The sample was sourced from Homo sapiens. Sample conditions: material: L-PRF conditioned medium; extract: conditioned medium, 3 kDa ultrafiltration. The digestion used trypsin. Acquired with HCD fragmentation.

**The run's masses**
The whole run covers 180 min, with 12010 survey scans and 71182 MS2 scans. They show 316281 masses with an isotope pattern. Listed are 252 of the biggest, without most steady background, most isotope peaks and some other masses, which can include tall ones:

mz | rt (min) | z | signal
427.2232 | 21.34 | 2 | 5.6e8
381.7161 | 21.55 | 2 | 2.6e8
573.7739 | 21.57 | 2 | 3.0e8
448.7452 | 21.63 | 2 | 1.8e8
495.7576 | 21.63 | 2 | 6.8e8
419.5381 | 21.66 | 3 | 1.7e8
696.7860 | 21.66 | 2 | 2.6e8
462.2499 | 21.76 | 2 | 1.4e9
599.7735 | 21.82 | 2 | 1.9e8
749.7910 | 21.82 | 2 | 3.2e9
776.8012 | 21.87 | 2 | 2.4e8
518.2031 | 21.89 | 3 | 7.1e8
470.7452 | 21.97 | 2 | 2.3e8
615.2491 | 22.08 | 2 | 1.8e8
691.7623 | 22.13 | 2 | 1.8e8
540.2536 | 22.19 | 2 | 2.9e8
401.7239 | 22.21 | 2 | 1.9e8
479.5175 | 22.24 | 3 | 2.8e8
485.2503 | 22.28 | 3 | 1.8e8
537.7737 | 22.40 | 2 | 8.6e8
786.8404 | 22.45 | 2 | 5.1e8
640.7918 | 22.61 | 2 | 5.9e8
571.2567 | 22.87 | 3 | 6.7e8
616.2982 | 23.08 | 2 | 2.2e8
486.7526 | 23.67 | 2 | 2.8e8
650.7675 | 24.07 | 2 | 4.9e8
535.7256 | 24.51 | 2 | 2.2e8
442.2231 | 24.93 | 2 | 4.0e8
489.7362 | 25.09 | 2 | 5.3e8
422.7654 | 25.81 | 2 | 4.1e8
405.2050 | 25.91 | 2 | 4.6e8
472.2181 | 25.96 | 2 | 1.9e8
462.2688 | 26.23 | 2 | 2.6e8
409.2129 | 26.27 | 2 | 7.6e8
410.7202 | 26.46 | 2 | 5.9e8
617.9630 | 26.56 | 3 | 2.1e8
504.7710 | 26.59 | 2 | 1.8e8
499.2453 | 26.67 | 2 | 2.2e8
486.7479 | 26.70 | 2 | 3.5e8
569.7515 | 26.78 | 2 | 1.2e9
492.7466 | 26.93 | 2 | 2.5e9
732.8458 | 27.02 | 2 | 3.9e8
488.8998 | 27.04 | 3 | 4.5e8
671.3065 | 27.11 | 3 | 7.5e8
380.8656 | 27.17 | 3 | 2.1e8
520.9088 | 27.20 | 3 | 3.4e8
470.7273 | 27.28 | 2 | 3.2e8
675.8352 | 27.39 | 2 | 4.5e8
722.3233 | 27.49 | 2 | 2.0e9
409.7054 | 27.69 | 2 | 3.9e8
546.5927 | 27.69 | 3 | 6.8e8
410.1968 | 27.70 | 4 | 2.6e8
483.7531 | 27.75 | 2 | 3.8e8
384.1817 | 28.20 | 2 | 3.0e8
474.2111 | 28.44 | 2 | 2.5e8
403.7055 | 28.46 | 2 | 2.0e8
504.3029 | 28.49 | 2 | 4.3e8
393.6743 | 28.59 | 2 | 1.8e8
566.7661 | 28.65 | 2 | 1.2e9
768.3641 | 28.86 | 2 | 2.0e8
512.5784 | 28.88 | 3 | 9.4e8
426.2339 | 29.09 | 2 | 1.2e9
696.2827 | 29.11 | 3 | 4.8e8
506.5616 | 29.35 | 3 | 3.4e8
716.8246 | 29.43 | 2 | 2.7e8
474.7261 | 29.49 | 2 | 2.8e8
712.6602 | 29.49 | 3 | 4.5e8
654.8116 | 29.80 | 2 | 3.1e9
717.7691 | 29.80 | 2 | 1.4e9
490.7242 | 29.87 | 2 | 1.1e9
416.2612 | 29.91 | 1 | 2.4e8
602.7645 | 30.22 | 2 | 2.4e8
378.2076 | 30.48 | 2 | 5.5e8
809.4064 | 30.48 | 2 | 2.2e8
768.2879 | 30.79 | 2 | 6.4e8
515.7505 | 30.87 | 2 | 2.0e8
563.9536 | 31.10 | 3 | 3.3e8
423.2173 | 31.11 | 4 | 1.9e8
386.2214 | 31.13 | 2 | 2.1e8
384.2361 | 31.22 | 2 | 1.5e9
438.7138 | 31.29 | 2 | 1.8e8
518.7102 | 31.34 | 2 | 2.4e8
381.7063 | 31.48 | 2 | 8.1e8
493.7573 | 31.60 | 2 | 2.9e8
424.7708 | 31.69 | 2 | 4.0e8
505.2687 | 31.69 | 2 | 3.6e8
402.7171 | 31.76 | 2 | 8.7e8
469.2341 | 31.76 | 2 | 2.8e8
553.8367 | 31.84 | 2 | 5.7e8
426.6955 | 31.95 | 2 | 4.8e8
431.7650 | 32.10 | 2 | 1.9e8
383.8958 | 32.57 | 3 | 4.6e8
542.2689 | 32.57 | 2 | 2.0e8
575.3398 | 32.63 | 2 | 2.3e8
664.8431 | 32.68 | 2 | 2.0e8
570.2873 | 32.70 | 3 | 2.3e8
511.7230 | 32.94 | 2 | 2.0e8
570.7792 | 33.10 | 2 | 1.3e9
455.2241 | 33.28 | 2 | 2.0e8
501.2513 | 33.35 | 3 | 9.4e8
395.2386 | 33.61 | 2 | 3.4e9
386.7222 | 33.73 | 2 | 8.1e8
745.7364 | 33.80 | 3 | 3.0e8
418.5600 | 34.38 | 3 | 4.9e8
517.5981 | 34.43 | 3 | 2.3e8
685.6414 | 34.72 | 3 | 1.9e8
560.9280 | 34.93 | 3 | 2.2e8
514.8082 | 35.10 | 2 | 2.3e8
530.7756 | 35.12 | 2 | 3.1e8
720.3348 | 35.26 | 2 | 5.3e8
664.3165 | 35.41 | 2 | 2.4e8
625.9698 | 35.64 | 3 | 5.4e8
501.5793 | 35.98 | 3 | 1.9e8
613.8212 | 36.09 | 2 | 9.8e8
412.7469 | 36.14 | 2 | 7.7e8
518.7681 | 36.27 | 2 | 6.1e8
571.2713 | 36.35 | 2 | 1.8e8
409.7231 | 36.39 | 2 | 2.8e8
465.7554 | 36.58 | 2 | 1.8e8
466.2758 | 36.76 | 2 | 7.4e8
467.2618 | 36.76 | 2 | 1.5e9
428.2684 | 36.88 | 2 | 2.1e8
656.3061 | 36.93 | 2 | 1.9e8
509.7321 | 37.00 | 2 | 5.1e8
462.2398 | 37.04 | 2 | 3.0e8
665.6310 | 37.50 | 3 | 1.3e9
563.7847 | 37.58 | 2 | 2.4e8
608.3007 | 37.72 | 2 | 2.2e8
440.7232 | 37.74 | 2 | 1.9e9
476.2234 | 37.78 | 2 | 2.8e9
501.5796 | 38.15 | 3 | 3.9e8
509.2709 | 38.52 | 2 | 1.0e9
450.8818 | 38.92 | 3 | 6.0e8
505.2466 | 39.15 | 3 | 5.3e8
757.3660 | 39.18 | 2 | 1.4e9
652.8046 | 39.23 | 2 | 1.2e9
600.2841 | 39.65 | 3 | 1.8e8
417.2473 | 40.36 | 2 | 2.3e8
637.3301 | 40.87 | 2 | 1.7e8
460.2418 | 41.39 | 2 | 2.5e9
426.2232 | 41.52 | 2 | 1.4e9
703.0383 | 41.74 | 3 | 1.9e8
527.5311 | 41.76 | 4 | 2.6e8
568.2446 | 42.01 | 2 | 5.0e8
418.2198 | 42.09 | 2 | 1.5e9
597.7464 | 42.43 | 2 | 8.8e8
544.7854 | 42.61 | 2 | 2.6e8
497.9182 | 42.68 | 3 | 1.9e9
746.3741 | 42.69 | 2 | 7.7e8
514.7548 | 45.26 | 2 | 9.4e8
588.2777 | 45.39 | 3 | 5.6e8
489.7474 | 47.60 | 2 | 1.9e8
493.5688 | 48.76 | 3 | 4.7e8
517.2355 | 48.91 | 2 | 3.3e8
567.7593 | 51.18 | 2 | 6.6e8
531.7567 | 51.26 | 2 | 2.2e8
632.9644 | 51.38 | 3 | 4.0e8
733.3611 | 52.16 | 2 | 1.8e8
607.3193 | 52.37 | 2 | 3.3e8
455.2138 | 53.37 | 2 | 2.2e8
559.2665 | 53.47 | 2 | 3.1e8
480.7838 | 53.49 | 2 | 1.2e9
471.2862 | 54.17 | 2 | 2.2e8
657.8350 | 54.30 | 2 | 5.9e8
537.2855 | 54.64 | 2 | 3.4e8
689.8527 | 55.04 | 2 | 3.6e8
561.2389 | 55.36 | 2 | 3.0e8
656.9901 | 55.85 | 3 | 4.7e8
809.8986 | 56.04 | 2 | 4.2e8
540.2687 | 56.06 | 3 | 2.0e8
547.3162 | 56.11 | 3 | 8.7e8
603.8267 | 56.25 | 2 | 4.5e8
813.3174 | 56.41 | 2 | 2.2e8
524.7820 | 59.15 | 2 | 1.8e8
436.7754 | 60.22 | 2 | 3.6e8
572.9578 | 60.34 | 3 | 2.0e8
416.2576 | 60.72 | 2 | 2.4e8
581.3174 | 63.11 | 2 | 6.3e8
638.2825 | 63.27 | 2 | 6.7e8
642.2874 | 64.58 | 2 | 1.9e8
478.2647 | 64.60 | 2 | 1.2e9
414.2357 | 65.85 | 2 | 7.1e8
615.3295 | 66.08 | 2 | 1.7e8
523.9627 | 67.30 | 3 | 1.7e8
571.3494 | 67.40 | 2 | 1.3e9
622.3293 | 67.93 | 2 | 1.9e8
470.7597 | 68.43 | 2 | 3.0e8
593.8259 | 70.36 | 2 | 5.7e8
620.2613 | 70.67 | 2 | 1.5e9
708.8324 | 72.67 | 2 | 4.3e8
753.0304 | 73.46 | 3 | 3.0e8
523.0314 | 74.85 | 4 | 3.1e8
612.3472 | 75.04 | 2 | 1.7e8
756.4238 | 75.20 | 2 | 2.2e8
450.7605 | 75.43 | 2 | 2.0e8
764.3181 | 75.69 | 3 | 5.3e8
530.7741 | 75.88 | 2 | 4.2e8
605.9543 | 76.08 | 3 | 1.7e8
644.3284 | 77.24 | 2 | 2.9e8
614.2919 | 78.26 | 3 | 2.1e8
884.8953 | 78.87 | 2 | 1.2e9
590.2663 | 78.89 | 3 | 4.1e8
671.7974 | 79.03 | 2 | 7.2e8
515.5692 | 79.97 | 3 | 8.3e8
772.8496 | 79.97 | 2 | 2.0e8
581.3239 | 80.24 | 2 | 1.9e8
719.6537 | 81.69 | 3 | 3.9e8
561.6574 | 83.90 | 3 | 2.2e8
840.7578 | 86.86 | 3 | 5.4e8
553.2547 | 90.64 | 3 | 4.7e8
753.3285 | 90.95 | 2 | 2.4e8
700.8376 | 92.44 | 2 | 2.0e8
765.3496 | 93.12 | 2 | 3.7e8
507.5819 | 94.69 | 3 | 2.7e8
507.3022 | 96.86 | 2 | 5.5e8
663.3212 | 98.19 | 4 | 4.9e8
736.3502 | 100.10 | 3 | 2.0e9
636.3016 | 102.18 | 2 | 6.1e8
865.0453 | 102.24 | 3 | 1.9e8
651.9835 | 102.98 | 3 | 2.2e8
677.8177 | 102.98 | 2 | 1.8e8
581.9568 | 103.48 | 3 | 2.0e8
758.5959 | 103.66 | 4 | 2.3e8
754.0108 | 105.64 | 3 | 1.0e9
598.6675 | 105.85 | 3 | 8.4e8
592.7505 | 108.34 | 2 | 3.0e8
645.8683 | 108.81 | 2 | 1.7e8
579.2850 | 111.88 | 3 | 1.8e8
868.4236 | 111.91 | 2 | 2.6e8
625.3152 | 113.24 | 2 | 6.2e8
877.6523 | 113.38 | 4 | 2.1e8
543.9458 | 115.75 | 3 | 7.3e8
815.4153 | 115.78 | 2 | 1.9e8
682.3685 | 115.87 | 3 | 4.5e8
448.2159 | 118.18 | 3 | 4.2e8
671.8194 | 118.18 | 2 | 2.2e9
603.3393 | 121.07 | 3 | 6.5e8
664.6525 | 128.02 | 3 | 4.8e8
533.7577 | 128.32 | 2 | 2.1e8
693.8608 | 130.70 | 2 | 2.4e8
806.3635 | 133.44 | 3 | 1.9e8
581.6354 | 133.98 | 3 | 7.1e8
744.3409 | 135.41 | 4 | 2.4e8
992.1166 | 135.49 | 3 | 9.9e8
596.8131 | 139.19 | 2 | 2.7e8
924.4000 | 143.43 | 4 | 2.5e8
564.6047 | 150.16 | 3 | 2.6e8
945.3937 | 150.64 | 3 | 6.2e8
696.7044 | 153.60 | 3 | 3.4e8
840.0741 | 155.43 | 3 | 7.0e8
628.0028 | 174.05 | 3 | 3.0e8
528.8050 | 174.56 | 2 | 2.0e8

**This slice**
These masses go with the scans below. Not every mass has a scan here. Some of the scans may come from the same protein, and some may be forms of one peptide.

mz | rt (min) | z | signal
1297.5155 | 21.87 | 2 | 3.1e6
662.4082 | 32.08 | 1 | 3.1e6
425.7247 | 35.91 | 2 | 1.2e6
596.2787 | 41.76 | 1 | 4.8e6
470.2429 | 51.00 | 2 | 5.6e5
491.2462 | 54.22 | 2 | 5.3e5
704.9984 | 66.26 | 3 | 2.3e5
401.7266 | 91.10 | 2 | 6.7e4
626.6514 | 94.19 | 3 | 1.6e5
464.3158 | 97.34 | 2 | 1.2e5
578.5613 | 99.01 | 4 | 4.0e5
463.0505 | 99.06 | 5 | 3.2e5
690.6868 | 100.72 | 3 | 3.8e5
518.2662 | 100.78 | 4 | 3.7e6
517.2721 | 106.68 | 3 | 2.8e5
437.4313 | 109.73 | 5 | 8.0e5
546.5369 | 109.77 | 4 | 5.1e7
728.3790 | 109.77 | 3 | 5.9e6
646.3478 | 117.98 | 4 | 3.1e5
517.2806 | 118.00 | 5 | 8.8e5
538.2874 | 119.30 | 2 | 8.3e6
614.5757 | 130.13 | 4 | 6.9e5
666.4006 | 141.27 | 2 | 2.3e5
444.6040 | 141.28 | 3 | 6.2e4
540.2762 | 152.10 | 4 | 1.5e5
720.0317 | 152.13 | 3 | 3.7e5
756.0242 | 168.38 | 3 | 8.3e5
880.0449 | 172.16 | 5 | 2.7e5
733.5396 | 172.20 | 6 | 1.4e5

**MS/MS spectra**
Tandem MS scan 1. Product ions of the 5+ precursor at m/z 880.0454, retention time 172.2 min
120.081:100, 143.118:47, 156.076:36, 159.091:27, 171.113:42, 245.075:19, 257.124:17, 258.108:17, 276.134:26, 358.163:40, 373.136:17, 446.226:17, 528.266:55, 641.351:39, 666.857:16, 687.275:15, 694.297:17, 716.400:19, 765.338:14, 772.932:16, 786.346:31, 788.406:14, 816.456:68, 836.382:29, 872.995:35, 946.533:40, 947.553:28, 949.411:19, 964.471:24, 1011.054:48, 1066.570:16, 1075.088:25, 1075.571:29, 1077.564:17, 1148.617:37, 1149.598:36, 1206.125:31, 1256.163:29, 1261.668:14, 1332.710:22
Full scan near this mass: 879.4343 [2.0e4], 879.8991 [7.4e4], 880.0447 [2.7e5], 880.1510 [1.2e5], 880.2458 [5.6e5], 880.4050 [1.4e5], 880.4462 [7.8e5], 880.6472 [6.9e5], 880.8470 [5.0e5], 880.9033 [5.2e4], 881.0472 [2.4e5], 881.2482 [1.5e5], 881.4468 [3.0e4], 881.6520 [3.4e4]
Peptide: AVIDEIFQGLDANQDEQVDFQEFISLVAIALKAAHYHTH
Est. probability: 99%
Assigned peaks:
120.081  immonium F
143.118  a2
156.076  y1
171.113  b2
245.075  int DE
257.124  y2
258.108  int EQ
276.134  int FQ
358.163  int IDE
373.136  int QDE
528.266  b5
641.351  b6
666.857  y12²⁺
694.297  y5
716.400  y13²⁺
765.338  y6
772.932  y14²⁺
788.406  b7
816.456  y15²⁺
836.382  y7
872.995  y16²⁺
946.533  y17²⁺
964.471  y8
1011.054  y18²⁺
1066.570  y19-NH3²⁺
1075.088  y19²⁺
1077.564  y9
1148.617  y10
1206.125  y21²⁺
1261.668  y11
1332.710  y12

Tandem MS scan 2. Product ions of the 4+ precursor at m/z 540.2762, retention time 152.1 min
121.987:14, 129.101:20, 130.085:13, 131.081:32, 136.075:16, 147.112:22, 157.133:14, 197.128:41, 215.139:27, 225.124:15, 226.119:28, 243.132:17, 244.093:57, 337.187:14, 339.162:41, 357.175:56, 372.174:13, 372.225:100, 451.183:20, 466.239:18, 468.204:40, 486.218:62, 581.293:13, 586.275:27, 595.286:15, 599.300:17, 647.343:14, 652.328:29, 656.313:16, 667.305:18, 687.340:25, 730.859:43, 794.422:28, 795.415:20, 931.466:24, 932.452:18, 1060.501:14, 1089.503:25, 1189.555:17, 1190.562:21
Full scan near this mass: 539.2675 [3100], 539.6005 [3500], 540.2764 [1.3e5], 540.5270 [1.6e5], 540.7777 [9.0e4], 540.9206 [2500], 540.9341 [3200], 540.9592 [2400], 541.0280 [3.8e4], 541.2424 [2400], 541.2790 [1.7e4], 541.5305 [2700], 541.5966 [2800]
Peptide: ELNELVSAIEEHFFQPQK
Est. probability: 99%
Assigned peaks:
129.101  y1-H2O
130.085  y1-NH3
147.112  y1
215.139  a2
225.124  b2-H2O
226.119  int QP
243.132  b2
244.093  int NE
339.162  b3-H2O
357.175  b3
372.174  int IEE
372.225  y3
466.239  y7²⁺
468.204  b4-H2O
486.218  b4
581.293  b5-H2O
586.275  y9-H2O²⁺
595.286  y9²⁺
599.300  b5
647.343  y5
687.340  y11²⁺
730.859  y12²⁺
794.422  y6
931.466  y7
1060.501  y8
1189.555  y9
1190.562  y9 isotope

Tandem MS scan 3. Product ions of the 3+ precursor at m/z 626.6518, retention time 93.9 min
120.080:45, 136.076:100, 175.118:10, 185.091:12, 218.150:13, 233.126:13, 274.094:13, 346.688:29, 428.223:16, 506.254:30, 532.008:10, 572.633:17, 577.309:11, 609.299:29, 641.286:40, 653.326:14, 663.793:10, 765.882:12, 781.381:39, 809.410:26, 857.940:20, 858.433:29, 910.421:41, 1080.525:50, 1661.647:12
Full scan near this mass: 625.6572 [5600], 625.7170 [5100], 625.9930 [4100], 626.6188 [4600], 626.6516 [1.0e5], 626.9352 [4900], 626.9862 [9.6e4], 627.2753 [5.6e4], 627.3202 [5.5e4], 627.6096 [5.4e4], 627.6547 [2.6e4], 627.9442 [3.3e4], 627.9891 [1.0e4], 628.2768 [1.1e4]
Peptide: YPSLSLHGIEGAFSGSGAK
Est. probability: 99%
Assigned peaks:
120.080  immonium F
136.076  immonium Y
185.091  int PS
218.150  y2
233.126  a2
428.223  b8²⁺
506.254  y6
609.299  y13²⁺
653.326  y7
781.381  y9
809.410  y17²⁺
857.940  y18²⁺
910.421  y10
1080.525  y12

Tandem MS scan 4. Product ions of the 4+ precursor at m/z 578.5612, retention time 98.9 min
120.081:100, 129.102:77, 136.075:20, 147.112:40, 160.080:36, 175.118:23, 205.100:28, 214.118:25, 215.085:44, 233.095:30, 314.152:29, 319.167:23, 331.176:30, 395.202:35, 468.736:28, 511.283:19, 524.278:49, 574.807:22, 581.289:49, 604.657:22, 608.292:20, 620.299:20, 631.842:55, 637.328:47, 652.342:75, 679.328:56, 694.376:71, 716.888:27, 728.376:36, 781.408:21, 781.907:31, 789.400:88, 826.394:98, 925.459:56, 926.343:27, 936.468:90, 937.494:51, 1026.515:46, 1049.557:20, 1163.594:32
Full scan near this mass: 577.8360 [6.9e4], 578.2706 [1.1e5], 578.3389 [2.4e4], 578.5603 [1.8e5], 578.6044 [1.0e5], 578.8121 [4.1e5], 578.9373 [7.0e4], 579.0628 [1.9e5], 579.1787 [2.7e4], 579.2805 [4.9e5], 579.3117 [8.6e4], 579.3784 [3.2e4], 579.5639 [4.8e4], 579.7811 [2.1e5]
Peptide: KLEEHLEGIVNIFHQYSVR
Est. probability: 99%
Assigned peaks:
120.081  immonium F
136.075  immonium Y
175.118  y1
214.118  int VN
319.167  b5²⁺
395.202  y6²⁺
468.736  b8²⁺
524.278  y4
604.657  y15³⁺
620.299  b5-NH3
631.842  b11²⁺
637.328  b5
652.342  y5
716.888  y12²⁺
728.376  y18³⁺
781.408  y13²⁺
781.907  y13²⁺ isotope
789.400  y6
936.468  b8
1026.515  y17-H2O²⁺
1049.557  b9
1163.594  y9

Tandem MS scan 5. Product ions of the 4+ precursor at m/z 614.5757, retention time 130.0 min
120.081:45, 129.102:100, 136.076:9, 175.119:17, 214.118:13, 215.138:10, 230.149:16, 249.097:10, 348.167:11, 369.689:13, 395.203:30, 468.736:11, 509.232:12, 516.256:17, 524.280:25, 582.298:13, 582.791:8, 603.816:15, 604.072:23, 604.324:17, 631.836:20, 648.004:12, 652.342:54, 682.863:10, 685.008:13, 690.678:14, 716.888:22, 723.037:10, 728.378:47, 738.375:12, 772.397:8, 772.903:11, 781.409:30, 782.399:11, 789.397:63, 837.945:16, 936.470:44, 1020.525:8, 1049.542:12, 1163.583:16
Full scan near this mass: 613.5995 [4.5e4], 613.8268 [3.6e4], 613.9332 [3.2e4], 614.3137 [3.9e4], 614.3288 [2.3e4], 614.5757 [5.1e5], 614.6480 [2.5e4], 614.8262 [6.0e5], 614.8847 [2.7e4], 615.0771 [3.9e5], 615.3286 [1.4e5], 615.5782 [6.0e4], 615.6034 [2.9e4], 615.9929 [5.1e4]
Peptide: not identified

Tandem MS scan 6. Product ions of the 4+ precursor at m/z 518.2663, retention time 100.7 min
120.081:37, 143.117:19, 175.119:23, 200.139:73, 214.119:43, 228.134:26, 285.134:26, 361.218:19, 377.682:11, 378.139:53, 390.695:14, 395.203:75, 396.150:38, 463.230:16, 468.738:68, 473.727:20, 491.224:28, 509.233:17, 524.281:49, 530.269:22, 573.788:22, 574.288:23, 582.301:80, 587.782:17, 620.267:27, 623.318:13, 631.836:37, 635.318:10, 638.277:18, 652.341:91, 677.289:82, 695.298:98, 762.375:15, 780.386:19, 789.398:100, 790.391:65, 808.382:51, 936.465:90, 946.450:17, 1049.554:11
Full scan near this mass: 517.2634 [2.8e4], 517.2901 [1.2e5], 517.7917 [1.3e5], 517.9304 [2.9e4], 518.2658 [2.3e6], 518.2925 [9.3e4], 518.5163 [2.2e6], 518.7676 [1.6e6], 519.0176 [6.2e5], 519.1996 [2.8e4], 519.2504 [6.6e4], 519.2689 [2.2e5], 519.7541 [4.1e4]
Compared with scan 4, the neutral mass is about 241.18 Da lighter. The peaks in common include that scan's y1, y4, y5, y6 and y6²⁺. Moved by the same mass: scan 4's b5 to 396.150 (b3 here), b8 to 695.298 (b6 here), b9 to 808.382 (b7 here).
Peptide: EEHLEGIVNIFHQYSVR
Est. probability: 99%
Assigned peaks:
120.081  immonium F
175.119  y1
200.139  int NI-CO
214.119  int VN
228.134  int NI
285.134  int FH
361.218  y3
378.139  b3-H2O
395.203  y6²⁺
396.150  b3
468.738  y7²⁺
491.224  b4-H2O
509.233  b4
524.281  y4
573.788  y9-NH3²⁺
574.288  y9-NH3²⁺ isotope
582.301  y9²⁺
620.267  b5-H2O
623.318  y10-NH3²⁺
631.836  y10²⁺
635.318  y5-NH3
638.277  b5
652.341  y5
677.289  b6-H2O
695.298  b6
780.386  a7
789.398  y6
808.382  b7
936.465  y7
1049.554  y8

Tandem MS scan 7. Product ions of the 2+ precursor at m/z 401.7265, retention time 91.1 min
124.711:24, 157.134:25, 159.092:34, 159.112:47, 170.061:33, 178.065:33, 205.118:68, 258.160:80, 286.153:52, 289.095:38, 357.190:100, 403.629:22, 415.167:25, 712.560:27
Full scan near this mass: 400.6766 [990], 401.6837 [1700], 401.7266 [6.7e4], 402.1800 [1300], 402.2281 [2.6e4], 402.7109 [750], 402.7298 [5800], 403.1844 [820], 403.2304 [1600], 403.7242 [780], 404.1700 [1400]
Peptide: WVAIQSV
Est. probability: 85%
Assigned peaks:
159.092  immonium W
205.118  y2
258.160  a2
286.153  b2
357.190  b3

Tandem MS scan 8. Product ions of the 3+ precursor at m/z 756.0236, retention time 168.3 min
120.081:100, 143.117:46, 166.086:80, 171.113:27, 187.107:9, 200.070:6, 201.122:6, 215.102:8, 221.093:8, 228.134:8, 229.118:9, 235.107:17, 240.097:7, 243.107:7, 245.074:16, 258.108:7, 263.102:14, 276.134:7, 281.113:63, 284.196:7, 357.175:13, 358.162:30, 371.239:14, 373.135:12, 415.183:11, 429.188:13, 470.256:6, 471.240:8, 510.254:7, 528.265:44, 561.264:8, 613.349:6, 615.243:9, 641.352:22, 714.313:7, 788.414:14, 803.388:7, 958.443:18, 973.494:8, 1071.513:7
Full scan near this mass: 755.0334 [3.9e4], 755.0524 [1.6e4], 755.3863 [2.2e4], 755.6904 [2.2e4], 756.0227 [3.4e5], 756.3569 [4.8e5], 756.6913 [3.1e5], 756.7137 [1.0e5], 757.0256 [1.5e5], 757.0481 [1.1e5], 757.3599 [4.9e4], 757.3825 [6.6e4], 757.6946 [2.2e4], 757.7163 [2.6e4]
Compared with scan 1, the neutral mass is about 2130.14 Da lighter. Recurring here: that scan's b2, b5, b6 and b7.
Peptide: AVIDEIFQGLDANQDEQVDF
Est. probability: 90%
Assigned peaks:
120.081  immonium F
143.117  a2
166.086  y1
171.113  b2
187.107  int VD-CO
201.122  int ID-CO
215.102  int VD
228.134  int QV
229.118  int ID
240.097  int EQ-H2O
243.107  int NQ
258.108  int EQ
263.102  y2-H2O
276.134  int FQ
281.113  y2
284.196  b3
357.175  int EQV
358.162  int IDE
373.135  int QDE
510.254  b5-H2O
528.265  b5
641.352  b6
788.414  b7
973.494  b9

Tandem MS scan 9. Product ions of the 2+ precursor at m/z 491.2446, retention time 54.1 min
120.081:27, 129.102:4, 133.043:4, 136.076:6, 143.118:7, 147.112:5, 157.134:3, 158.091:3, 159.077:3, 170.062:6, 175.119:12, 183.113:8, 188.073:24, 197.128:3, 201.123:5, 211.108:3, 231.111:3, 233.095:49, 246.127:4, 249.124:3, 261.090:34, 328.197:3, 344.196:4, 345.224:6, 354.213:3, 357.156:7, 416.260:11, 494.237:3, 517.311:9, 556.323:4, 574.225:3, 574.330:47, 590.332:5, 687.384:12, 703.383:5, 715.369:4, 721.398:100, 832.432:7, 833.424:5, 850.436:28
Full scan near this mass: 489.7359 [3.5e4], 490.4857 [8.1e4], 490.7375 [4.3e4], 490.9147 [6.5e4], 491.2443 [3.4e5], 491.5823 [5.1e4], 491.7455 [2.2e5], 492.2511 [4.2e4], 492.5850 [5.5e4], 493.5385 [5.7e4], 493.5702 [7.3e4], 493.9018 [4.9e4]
Peptide: MEFGTAGLR
Est. probability: 99%
Assigned peaks:
120.081  immonium F
158.091  y1-NH3
159.077  int GT
175.119  y1
233.095  a2
261.090  b2
328.197  y3-NH3
345.224  y3
416.260  y4
517.311  y5
556.323  y6-H2O
574.330  y6
703.383  y7-H2O
721.398  y7
832.432  y8-H2O
850.436  y8

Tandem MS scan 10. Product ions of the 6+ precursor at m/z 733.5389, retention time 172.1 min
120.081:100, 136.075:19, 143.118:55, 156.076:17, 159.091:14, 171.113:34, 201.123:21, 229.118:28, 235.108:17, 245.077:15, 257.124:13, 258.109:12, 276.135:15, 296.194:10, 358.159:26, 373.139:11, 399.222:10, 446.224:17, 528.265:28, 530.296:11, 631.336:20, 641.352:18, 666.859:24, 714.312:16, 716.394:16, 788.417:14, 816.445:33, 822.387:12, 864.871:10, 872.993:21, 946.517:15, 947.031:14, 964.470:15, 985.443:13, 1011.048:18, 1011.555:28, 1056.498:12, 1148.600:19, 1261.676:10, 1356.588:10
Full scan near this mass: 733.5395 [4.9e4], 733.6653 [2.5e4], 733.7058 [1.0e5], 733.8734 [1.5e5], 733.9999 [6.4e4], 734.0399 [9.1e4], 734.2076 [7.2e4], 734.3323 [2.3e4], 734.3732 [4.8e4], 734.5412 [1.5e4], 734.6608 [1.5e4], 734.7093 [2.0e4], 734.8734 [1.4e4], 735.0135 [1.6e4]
The same neutral mass as scan 1, in a different charge state and at about the same time. The peaks in common include that scan's y8, y10, y11, y12²⁺, y13²⁺, y15²⁺, y16²⁺ and y18²⁺.
Peptide: AVIDEIFQGLDANQDEQVDFQEFISLVAIALKAAHYHTH
Est. probability: 90%
Assigned peaks:
120.081  immonium F
136.075  immonium Y
143.118  a2
156.076  y1
171.113  b2
201.123  int IS
229.118  int ID
245.077  int DE
257.124  y2
258.109  int EQ
276.135  int FQ
358.159  int IDE
399.222  b4
528.265  b5
631.336  y11²⁺
641.352  b6
666.859  y12²⁺
716.394  y13²⁺
788.417  b7
816.445  y15²⁺
872.993  y16²⁺
964.470  y8
1011.048  y18²⁺
1011.555  y18²⁺ isotope
1148.600  y10
1261.676  y11

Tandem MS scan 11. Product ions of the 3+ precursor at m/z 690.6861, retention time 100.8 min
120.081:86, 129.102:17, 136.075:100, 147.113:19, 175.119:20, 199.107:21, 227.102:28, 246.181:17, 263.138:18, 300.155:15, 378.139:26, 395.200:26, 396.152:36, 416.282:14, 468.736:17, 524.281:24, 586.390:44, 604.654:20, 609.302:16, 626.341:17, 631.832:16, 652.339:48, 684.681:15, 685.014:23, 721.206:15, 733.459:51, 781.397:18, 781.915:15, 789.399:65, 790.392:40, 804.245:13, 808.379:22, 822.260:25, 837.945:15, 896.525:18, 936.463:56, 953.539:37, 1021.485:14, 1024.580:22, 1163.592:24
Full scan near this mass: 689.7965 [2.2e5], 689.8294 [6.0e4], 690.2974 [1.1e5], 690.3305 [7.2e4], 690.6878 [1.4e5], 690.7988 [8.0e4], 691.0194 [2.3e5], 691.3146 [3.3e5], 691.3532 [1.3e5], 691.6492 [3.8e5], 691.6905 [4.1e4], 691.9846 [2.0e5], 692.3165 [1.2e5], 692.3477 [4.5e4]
The same neutral mass as scan 6, in a different charge state and at about the same time. Recurring here: scan 6's y1, y4, y5, y6, y6²⁺, y7, y7²⁺ and y10²⁺.
Peptide: EEHLEGIVNIFHQYSVR
Est. probability: 99%
Assigned peaks:
120.081  immonium F
136.075  immonium Y
175.119  y1
300.155  int LEG
378.139  b3-H2O
395.200  y6²⁺
396.152  b3
468.736  y7²⁺
524.281  y4
604.654  y15³⁺
631.832  y10²⁺
652.339  y5
684.681  precursor-H2O³⁺
685.014  precursor-NH3³⁺
781.397  y13²⁺
789.399  y6
808.379  b7
837.945  y14²⁺
936.463  y7
1021.485  b9
1163.592  y9

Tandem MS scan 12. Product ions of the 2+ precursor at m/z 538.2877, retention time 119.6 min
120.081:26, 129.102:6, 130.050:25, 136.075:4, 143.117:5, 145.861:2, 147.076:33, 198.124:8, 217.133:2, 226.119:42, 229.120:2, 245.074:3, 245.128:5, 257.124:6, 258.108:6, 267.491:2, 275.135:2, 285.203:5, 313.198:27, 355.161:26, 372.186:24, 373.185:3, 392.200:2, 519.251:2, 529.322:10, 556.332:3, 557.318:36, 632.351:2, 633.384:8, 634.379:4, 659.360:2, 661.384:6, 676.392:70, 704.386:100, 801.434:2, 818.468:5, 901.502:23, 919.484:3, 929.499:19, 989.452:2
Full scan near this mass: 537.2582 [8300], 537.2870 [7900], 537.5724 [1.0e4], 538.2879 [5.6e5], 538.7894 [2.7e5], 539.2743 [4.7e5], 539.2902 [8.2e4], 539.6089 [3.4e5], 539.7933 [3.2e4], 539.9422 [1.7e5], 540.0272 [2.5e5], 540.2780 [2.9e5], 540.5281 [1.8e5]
Peptide: none found

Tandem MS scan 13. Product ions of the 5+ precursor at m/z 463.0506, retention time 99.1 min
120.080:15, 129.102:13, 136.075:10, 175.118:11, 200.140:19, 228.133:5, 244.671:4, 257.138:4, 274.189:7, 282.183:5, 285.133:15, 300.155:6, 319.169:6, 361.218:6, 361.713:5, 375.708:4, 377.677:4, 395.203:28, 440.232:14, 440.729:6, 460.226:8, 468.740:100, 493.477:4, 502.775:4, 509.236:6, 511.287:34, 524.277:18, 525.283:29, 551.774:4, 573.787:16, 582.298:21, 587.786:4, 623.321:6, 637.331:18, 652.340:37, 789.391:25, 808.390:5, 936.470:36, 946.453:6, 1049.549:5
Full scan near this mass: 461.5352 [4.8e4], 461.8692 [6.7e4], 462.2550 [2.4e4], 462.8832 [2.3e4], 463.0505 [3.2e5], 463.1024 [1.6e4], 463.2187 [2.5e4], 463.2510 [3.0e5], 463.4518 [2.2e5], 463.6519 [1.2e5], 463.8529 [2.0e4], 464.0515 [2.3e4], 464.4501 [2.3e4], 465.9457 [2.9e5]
The same neutral mass as scan 4, at another charge and at about the same time. The peaks in common include scan 4's b8, b8²⁺, b9, y1, y4, y5, y6 and y6²⁺.
Peptide: KLEEHLEGIVNIFHQYSVR
Est. probability: 99%
Assigned peaks:
120.080  immonium F
136.075  immonium Y
175.118  y1
200.140  int NI-CO
228.133  int NI
257.138  int FH-CO
274.189  y2
285.133  int FH
300.155  int LEG
319.169  b5²⁺
361.218  y3
375.708  b6²⁺
395.203  y6²⁺
440.232  b7²⁺
460.226  b8-NH3²⁺
468.740  b8²⁺
509.236  int LEEH
524.277  y4
525.283  b9²⁺
573.787  y9-NH3²⁺
582.298  y9²⁺
623.321  b11-NH3²⁺
637.331  b5
652.340  y5
789.391  y6
936.470  b8
1049.549  b9

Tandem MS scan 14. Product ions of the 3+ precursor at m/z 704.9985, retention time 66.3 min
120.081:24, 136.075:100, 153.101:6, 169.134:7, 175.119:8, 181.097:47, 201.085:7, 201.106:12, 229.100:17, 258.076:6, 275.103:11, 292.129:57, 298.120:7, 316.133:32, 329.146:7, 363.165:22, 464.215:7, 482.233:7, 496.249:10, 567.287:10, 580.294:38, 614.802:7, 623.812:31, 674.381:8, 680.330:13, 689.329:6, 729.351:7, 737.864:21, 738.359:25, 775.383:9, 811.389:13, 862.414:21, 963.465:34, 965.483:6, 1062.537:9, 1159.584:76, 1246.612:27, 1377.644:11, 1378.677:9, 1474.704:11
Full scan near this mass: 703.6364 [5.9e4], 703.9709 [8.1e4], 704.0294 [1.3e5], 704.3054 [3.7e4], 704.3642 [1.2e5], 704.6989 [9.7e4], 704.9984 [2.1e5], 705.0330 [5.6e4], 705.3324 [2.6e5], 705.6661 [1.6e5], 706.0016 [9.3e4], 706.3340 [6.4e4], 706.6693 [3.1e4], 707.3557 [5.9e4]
Peptide: YQAEFPMSPVTSAHAGTYR
Est. probability: 99%
Assigned peaks:
120.081  immonium F
136.075  immonium Y
175.119  y1
201.085  int AE
201.106  int PM-CO
229.100  int PM
275.103  b2-NH3
292.129  b2
298.120  int PMS-H2O
316.133  int PMS
329.146  int QAE
363.165  b3
482.233  y9²⁺
496.249  y4
567.287  y5
580.294  y11²⁺
614.802  y12-H2O²⁺
623.812  y12²⁺
680.330  y13-H2O²⁺
689.329  y13²⁺
729.351  y14-NH3²⁺
737.864  y14²⁺
738.359  y14²⁺ isotope
775.383  y7
811.389  y15²⁺
862.414  y8
963.465  y9
1062.537  y10
1159.584  y11
1246.612  y12
1377.644  y13
1474.704  y14

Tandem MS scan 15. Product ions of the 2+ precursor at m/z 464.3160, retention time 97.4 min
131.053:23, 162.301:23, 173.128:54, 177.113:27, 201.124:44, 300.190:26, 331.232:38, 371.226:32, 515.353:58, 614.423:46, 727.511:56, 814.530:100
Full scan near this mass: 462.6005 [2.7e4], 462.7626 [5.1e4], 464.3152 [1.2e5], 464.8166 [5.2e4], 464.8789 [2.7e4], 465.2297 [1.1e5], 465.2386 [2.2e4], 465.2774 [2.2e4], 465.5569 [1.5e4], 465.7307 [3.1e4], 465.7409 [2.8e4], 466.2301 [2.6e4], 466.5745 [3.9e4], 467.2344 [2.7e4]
Peptide: ISLVAIALK
Est. probability: 99%
Assigned peaks:
173.128  a2
201.124  b2
300.190  int SLV
331.232  y3
371.226  int SLVA
515.353  y5
614.423  y6
727.511  y7
814.530  y8

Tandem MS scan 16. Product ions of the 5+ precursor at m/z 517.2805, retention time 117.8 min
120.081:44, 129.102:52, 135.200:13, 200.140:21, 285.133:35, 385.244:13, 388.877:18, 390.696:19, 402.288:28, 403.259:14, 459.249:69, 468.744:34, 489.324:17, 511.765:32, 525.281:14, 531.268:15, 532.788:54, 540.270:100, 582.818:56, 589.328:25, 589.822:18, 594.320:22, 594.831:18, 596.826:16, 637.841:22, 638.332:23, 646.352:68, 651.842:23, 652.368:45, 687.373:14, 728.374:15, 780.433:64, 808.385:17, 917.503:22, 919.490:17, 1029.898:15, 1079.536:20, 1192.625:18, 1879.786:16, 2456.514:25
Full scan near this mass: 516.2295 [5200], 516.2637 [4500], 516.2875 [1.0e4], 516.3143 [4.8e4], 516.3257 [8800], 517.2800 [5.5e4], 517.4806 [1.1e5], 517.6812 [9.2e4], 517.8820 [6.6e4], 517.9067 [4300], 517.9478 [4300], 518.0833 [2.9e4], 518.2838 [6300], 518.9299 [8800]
Peptide: (ac)-TKLEEHLEGIVNIFHQYSVRK
Est. probability: 99%
Assigned peaks:
120.081  immonium F
129.102  y1-H2O
285.133  int FH
385.244  b3
390.696  b6²⁺
402.288  y3
459.249  y7²⁺
489.324  y4
511.765  b8²⁺
531.268  b9-H2O²⁺
532.788  y8²⁺
540.270  b9²⁺
589.328  y9²⁺
596.826  b10²⁺
637.841  b11-NH3²⁺
646.352  b11²⁺
652.368  y5
687.373  y11-NH3²⁺
780.433  y6
917.503  y7
1079.536  b9
1192.625  b10

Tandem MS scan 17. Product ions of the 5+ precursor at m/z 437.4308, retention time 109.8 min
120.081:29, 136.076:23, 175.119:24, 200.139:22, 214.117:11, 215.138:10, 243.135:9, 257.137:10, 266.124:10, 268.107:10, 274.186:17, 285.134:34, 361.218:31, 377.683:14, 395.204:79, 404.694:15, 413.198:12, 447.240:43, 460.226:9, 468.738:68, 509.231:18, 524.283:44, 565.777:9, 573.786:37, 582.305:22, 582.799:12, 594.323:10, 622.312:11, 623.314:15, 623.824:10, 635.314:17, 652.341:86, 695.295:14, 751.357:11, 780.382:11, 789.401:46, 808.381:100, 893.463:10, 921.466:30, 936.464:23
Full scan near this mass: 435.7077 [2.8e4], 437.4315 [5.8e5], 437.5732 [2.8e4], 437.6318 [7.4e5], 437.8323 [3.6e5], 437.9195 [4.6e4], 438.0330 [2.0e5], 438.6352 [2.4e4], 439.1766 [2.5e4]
Relative to scan 11, this peptide measures about 113.08 Da heavier. Recurring here: scan 11's y1, y4, y5, y6, y6²⁺, y7 and y7²⁺. Moved by the same mass: that scan's b3 to 509.231 (b4 here), b7 to 921.466 (b8 here).
Peptide: LEEHLEGIVNIFHQYSVR
Est. probability: 99%
Assigned peaks:
120.081  immonium F
136.076  immonium Y
175.119  y1
214.117  int VN
215.138  a2
243.135  b2
257.137  int FH-CO
266.124  int HQ
274.186  y2
285.134  int FH
361.218  y3
395.204  y6²⁺
404.694  b7²⁺
460.226  y7-NH3²⁺
468.738  y7²⁺
509.231  b4
524.283  y4
573.786  y9-NH3²⁺
582.305  y9²⁺
594.323  a5
622.312  b5
623.314  y10-NH3²⁺
635.314  y5-NH3
652.341  y5
751.357  b6
780.382  a7
789.401  y6
808.381  b7
921.466  b8
936.464  y7

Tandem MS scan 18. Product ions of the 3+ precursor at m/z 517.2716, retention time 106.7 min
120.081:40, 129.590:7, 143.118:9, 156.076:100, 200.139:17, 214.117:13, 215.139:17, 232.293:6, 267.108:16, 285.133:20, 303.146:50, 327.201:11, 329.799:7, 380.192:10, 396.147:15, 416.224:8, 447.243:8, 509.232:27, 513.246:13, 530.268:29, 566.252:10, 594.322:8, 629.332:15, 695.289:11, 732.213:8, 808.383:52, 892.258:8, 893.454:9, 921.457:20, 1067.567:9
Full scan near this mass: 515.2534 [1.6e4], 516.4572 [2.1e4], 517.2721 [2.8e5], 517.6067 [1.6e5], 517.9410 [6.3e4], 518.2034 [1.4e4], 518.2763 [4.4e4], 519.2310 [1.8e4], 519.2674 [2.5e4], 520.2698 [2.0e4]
Relative to scan 17, the neutral mass is about 633.32 Da lighter. Recurring here: scan 17's b4, b7 and b8. Moved by the same mass: that scan's y6 to 156.076 (y1 here), y7 to 303.146 (y2 here).
Peptide: LEEHLEGIVNIFH
Est. probability: 99%
Assigned peaks:
120.081  immonium F
156.076  y1
214.117  int VN
215.139  a2
267.108  int EH
285.133  y2-H2O
303.146  y2
327.201  int IVN
380.192  int EHL
396.147  int EEH
416.224  y3
509.232  b4
513.246  y4-NH3
530.268  y4
629.332  y5
808.383  b7
921.457  b8

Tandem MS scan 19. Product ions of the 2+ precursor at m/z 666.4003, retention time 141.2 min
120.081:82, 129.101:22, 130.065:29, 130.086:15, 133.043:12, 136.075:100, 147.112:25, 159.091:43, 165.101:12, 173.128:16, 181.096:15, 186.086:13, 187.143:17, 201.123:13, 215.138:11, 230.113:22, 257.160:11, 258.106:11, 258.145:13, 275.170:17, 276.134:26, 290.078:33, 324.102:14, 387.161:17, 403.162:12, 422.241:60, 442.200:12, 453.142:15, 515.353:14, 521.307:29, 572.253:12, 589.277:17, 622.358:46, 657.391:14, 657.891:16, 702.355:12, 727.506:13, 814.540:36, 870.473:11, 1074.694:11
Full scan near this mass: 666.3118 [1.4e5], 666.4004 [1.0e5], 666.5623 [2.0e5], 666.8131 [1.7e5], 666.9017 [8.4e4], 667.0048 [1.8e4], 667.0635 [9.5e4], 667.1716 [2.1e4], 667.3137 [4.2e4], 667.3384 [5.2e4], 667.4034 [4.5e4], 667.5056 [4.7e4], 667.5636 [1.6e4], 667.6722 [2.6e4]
Compared with scan 15, this peptide measures about 404.17 Da heavier. Shared peaks include that scan's y5, y7 and y8.
Peptide: QEFISLVAIALK
Est. probability: 90%
Assigned peaks:
120.081  immonium F
129.101  y1-H2O
130.086  y1-NH3
147.112  y1
230.113  a2
258.106  b2
387.161  b3-H2O
515.353  y5
657.391  precursor-H2O²⁺
657.891  precursor-NH3²⁺
727.506  y7
814.540  y8
870.473  b8-H2O
1074.694  y10

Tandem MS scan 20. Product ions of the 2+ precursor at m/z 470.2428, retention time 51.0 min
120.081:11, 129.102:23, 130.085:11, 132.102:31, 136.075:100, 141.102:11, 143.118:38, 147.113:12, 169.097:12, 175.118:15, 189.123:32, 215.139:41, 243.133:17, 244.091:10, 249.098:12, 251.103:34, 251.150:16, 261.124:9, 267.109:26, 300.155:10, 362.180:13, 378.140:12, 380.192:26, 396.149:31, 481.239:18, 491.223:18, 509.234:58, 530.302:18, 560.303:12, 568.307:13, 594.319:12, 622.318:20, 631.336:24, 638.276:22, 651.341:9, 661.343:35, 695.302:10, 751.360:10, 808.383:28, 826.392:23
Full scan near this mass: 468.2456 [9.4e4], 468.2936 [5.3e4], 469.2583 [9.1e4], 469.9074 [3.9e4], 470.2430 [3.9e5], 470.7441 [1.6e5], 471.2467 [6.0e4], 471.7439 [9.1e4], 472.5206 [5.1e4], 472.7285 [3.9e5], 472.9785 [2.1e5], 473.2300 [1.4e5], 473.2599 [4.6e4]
Against scan 17, the neutral mass is about 1243.65 Da lighter. Shared peaks include that scan's b2, b4, b5, b6 and b7.
Peptide: LEEHLEGI
Est. probability: 99%
Assigned peaks:
132.102  y1
189.123  y2
215.139  a2
243.133  b2
300.155  y3-H2O
362.180  int EHL-H2O
378.140  int EEH-H2O
380.192  int EHL
396.149  int EEH
481.239  a4
491.223  b4-H2O
509.234  b4
568.307  y5
594.319  a5
622.318  b5
751.360  b6
808.383  b7
826.392  y7

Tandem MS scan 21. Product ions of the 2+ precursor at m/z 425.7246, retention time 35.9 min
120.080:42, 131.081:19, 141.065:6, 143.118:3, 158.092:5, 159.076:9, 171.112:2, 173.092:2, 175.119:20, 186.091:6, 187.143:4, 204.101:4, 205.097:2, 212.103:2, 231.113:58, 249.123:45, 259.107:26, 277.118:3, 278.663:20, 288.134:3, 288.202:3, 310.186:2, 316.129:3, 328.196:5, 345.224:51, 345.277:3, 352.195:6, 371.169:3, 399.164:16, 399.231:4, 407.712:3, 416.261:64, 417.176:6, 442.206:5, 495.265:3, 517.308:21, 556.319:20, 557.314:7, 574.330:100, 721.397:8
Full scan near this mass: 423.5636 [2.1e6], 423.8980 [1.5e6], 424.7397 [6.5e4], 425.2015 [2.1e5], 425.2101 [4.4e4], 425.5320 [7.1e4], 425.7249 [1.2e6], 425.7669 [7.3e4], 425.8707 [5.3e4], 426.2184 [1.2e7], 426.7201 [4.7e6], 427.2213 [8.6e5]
Against scan 9, this peptide measures about 131.04 Da lighter. Shared peaks include that scan's y1, y3, y4, y5, y6 and y7.
Peptide: EFGTAGLR
Est. probability: 99%
Assigned peaks:
120.080  immonium F
131.081  int GT-CO
141.065  int GT-H2O
143.118  int GL-CO
158.092  y1-NH3
159.076  int GT
171.112  int GL
173.092  int TA
175.119  y1
205.097  int FG
249.123  a2
259.107  b2-H2O
277.118  b2
278.663  y6-H2O²⁺
288.202  y2
316.129  b3-H2O
328.196  y3-NH3
345.224  y3
352.195  y7-H2O²⁺
399.231  y4-NH3
416.261  y4
417.176  b4-H2O
517.308  y5
556.319  y6-H2O
574.330  y6
721.397  y7

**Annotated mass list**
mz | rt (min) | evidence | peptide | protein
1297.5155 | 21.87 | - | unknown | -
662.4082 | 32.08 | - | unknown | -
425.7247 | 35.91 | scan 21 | EFGTAGLR | PGM2
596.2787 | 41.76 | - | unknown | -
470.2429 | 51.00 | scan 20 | LEEHLEGI | S100A12
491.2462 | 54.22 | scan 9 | MEFGTAGLR | PGM2
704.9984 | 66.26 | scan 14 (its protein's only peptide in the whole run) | YQAEFPMSPVTSAHAGTYR | LILRA3 (or a close relative) (rests on one peptide)
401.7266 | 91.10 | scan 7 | WVAIQSV | CNDP2
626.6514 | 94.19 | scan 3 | YPSLSLHGIEGAFSGSGAK | CNDP2
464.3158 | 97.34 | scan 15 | ISLVAIALK | S100A12
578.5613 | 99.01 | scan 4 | KLEEHLEGIVNIFHQYSVR | S100A12
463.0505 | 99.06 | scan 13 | KLEEHLEGIVNIFHQYSVR | S100A12
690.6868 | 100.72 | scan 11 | EEHLEGIVNIFHQYSVR | S100A12
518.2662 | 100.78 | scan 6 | EEHLEGIVNIFHQYSVR | S100A12
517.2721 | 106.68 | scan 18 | LEEHLEGIVNIFH | S100A12
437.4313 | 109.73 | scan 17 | LEEHLEGIVNIFHQYSVR | S100A12
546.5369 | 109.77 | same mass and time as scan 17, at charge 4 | LEEHLEGIVNIFHQYSVR | S100A12
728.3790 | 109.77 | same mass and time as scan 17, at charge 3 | LEEHLEGIVNIFHQYSVR | S100A12
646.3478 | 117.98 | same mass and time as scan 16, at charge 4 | (ac)-TKLEEHLEGIVNIFHQYSVRK | S100A12
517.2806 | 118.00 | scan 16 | (ac)-TKLEEHLEGIVNIFHQYSVRK | S100A12
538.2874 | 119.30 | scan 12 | unknown | -
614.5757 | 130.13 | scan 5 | unknown | -
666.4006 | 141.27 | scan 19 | QEFISLVAIALK | S100A12
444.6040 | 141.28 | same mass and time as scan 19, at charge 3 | QEFISLVAIALK | S100A12
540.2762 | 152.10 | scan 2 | ELNELVSAIEEHFFQPQK | PGM2
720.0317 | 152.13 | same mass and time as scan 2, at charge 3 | ELNELVSAIEEHFFQPQK | PGM2
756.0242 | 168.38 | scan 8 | AVIDEIFQGLDANQDEQVDF | S100A12
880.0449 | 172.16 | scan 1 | AVIDEIFQGLDANQDEQVDFQEFISLVAIALKAAHYHTH | S100A12
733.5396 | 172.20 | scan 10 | AVIDEIFQGLDANQDEQVDFQEFISLVAIALKAAHYHTH | S100A12

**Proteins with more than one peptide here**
- Scans 1, 4, 6, 8, 10, 11, 13, 15, 16, 17, 18, 19 and 20: 10 peptides of Protein S100-A12 (S100A12, P80511). These scans cover residues 2-22 and 52-90 of its 92 residues.
- Scans 2, 9 and 21: 3 peptides of Phosphopentomutase (PGM2, Q96G03). These scans cover residues 55-63 and 587-604 of its 612 residues.
- Scans 3 and 7: 2 peptides of Cytosolic non-specific dipeptidase (CNDP2, Q96KP4). These scans cover residues 25-31 and 311-329 of its 475 residues.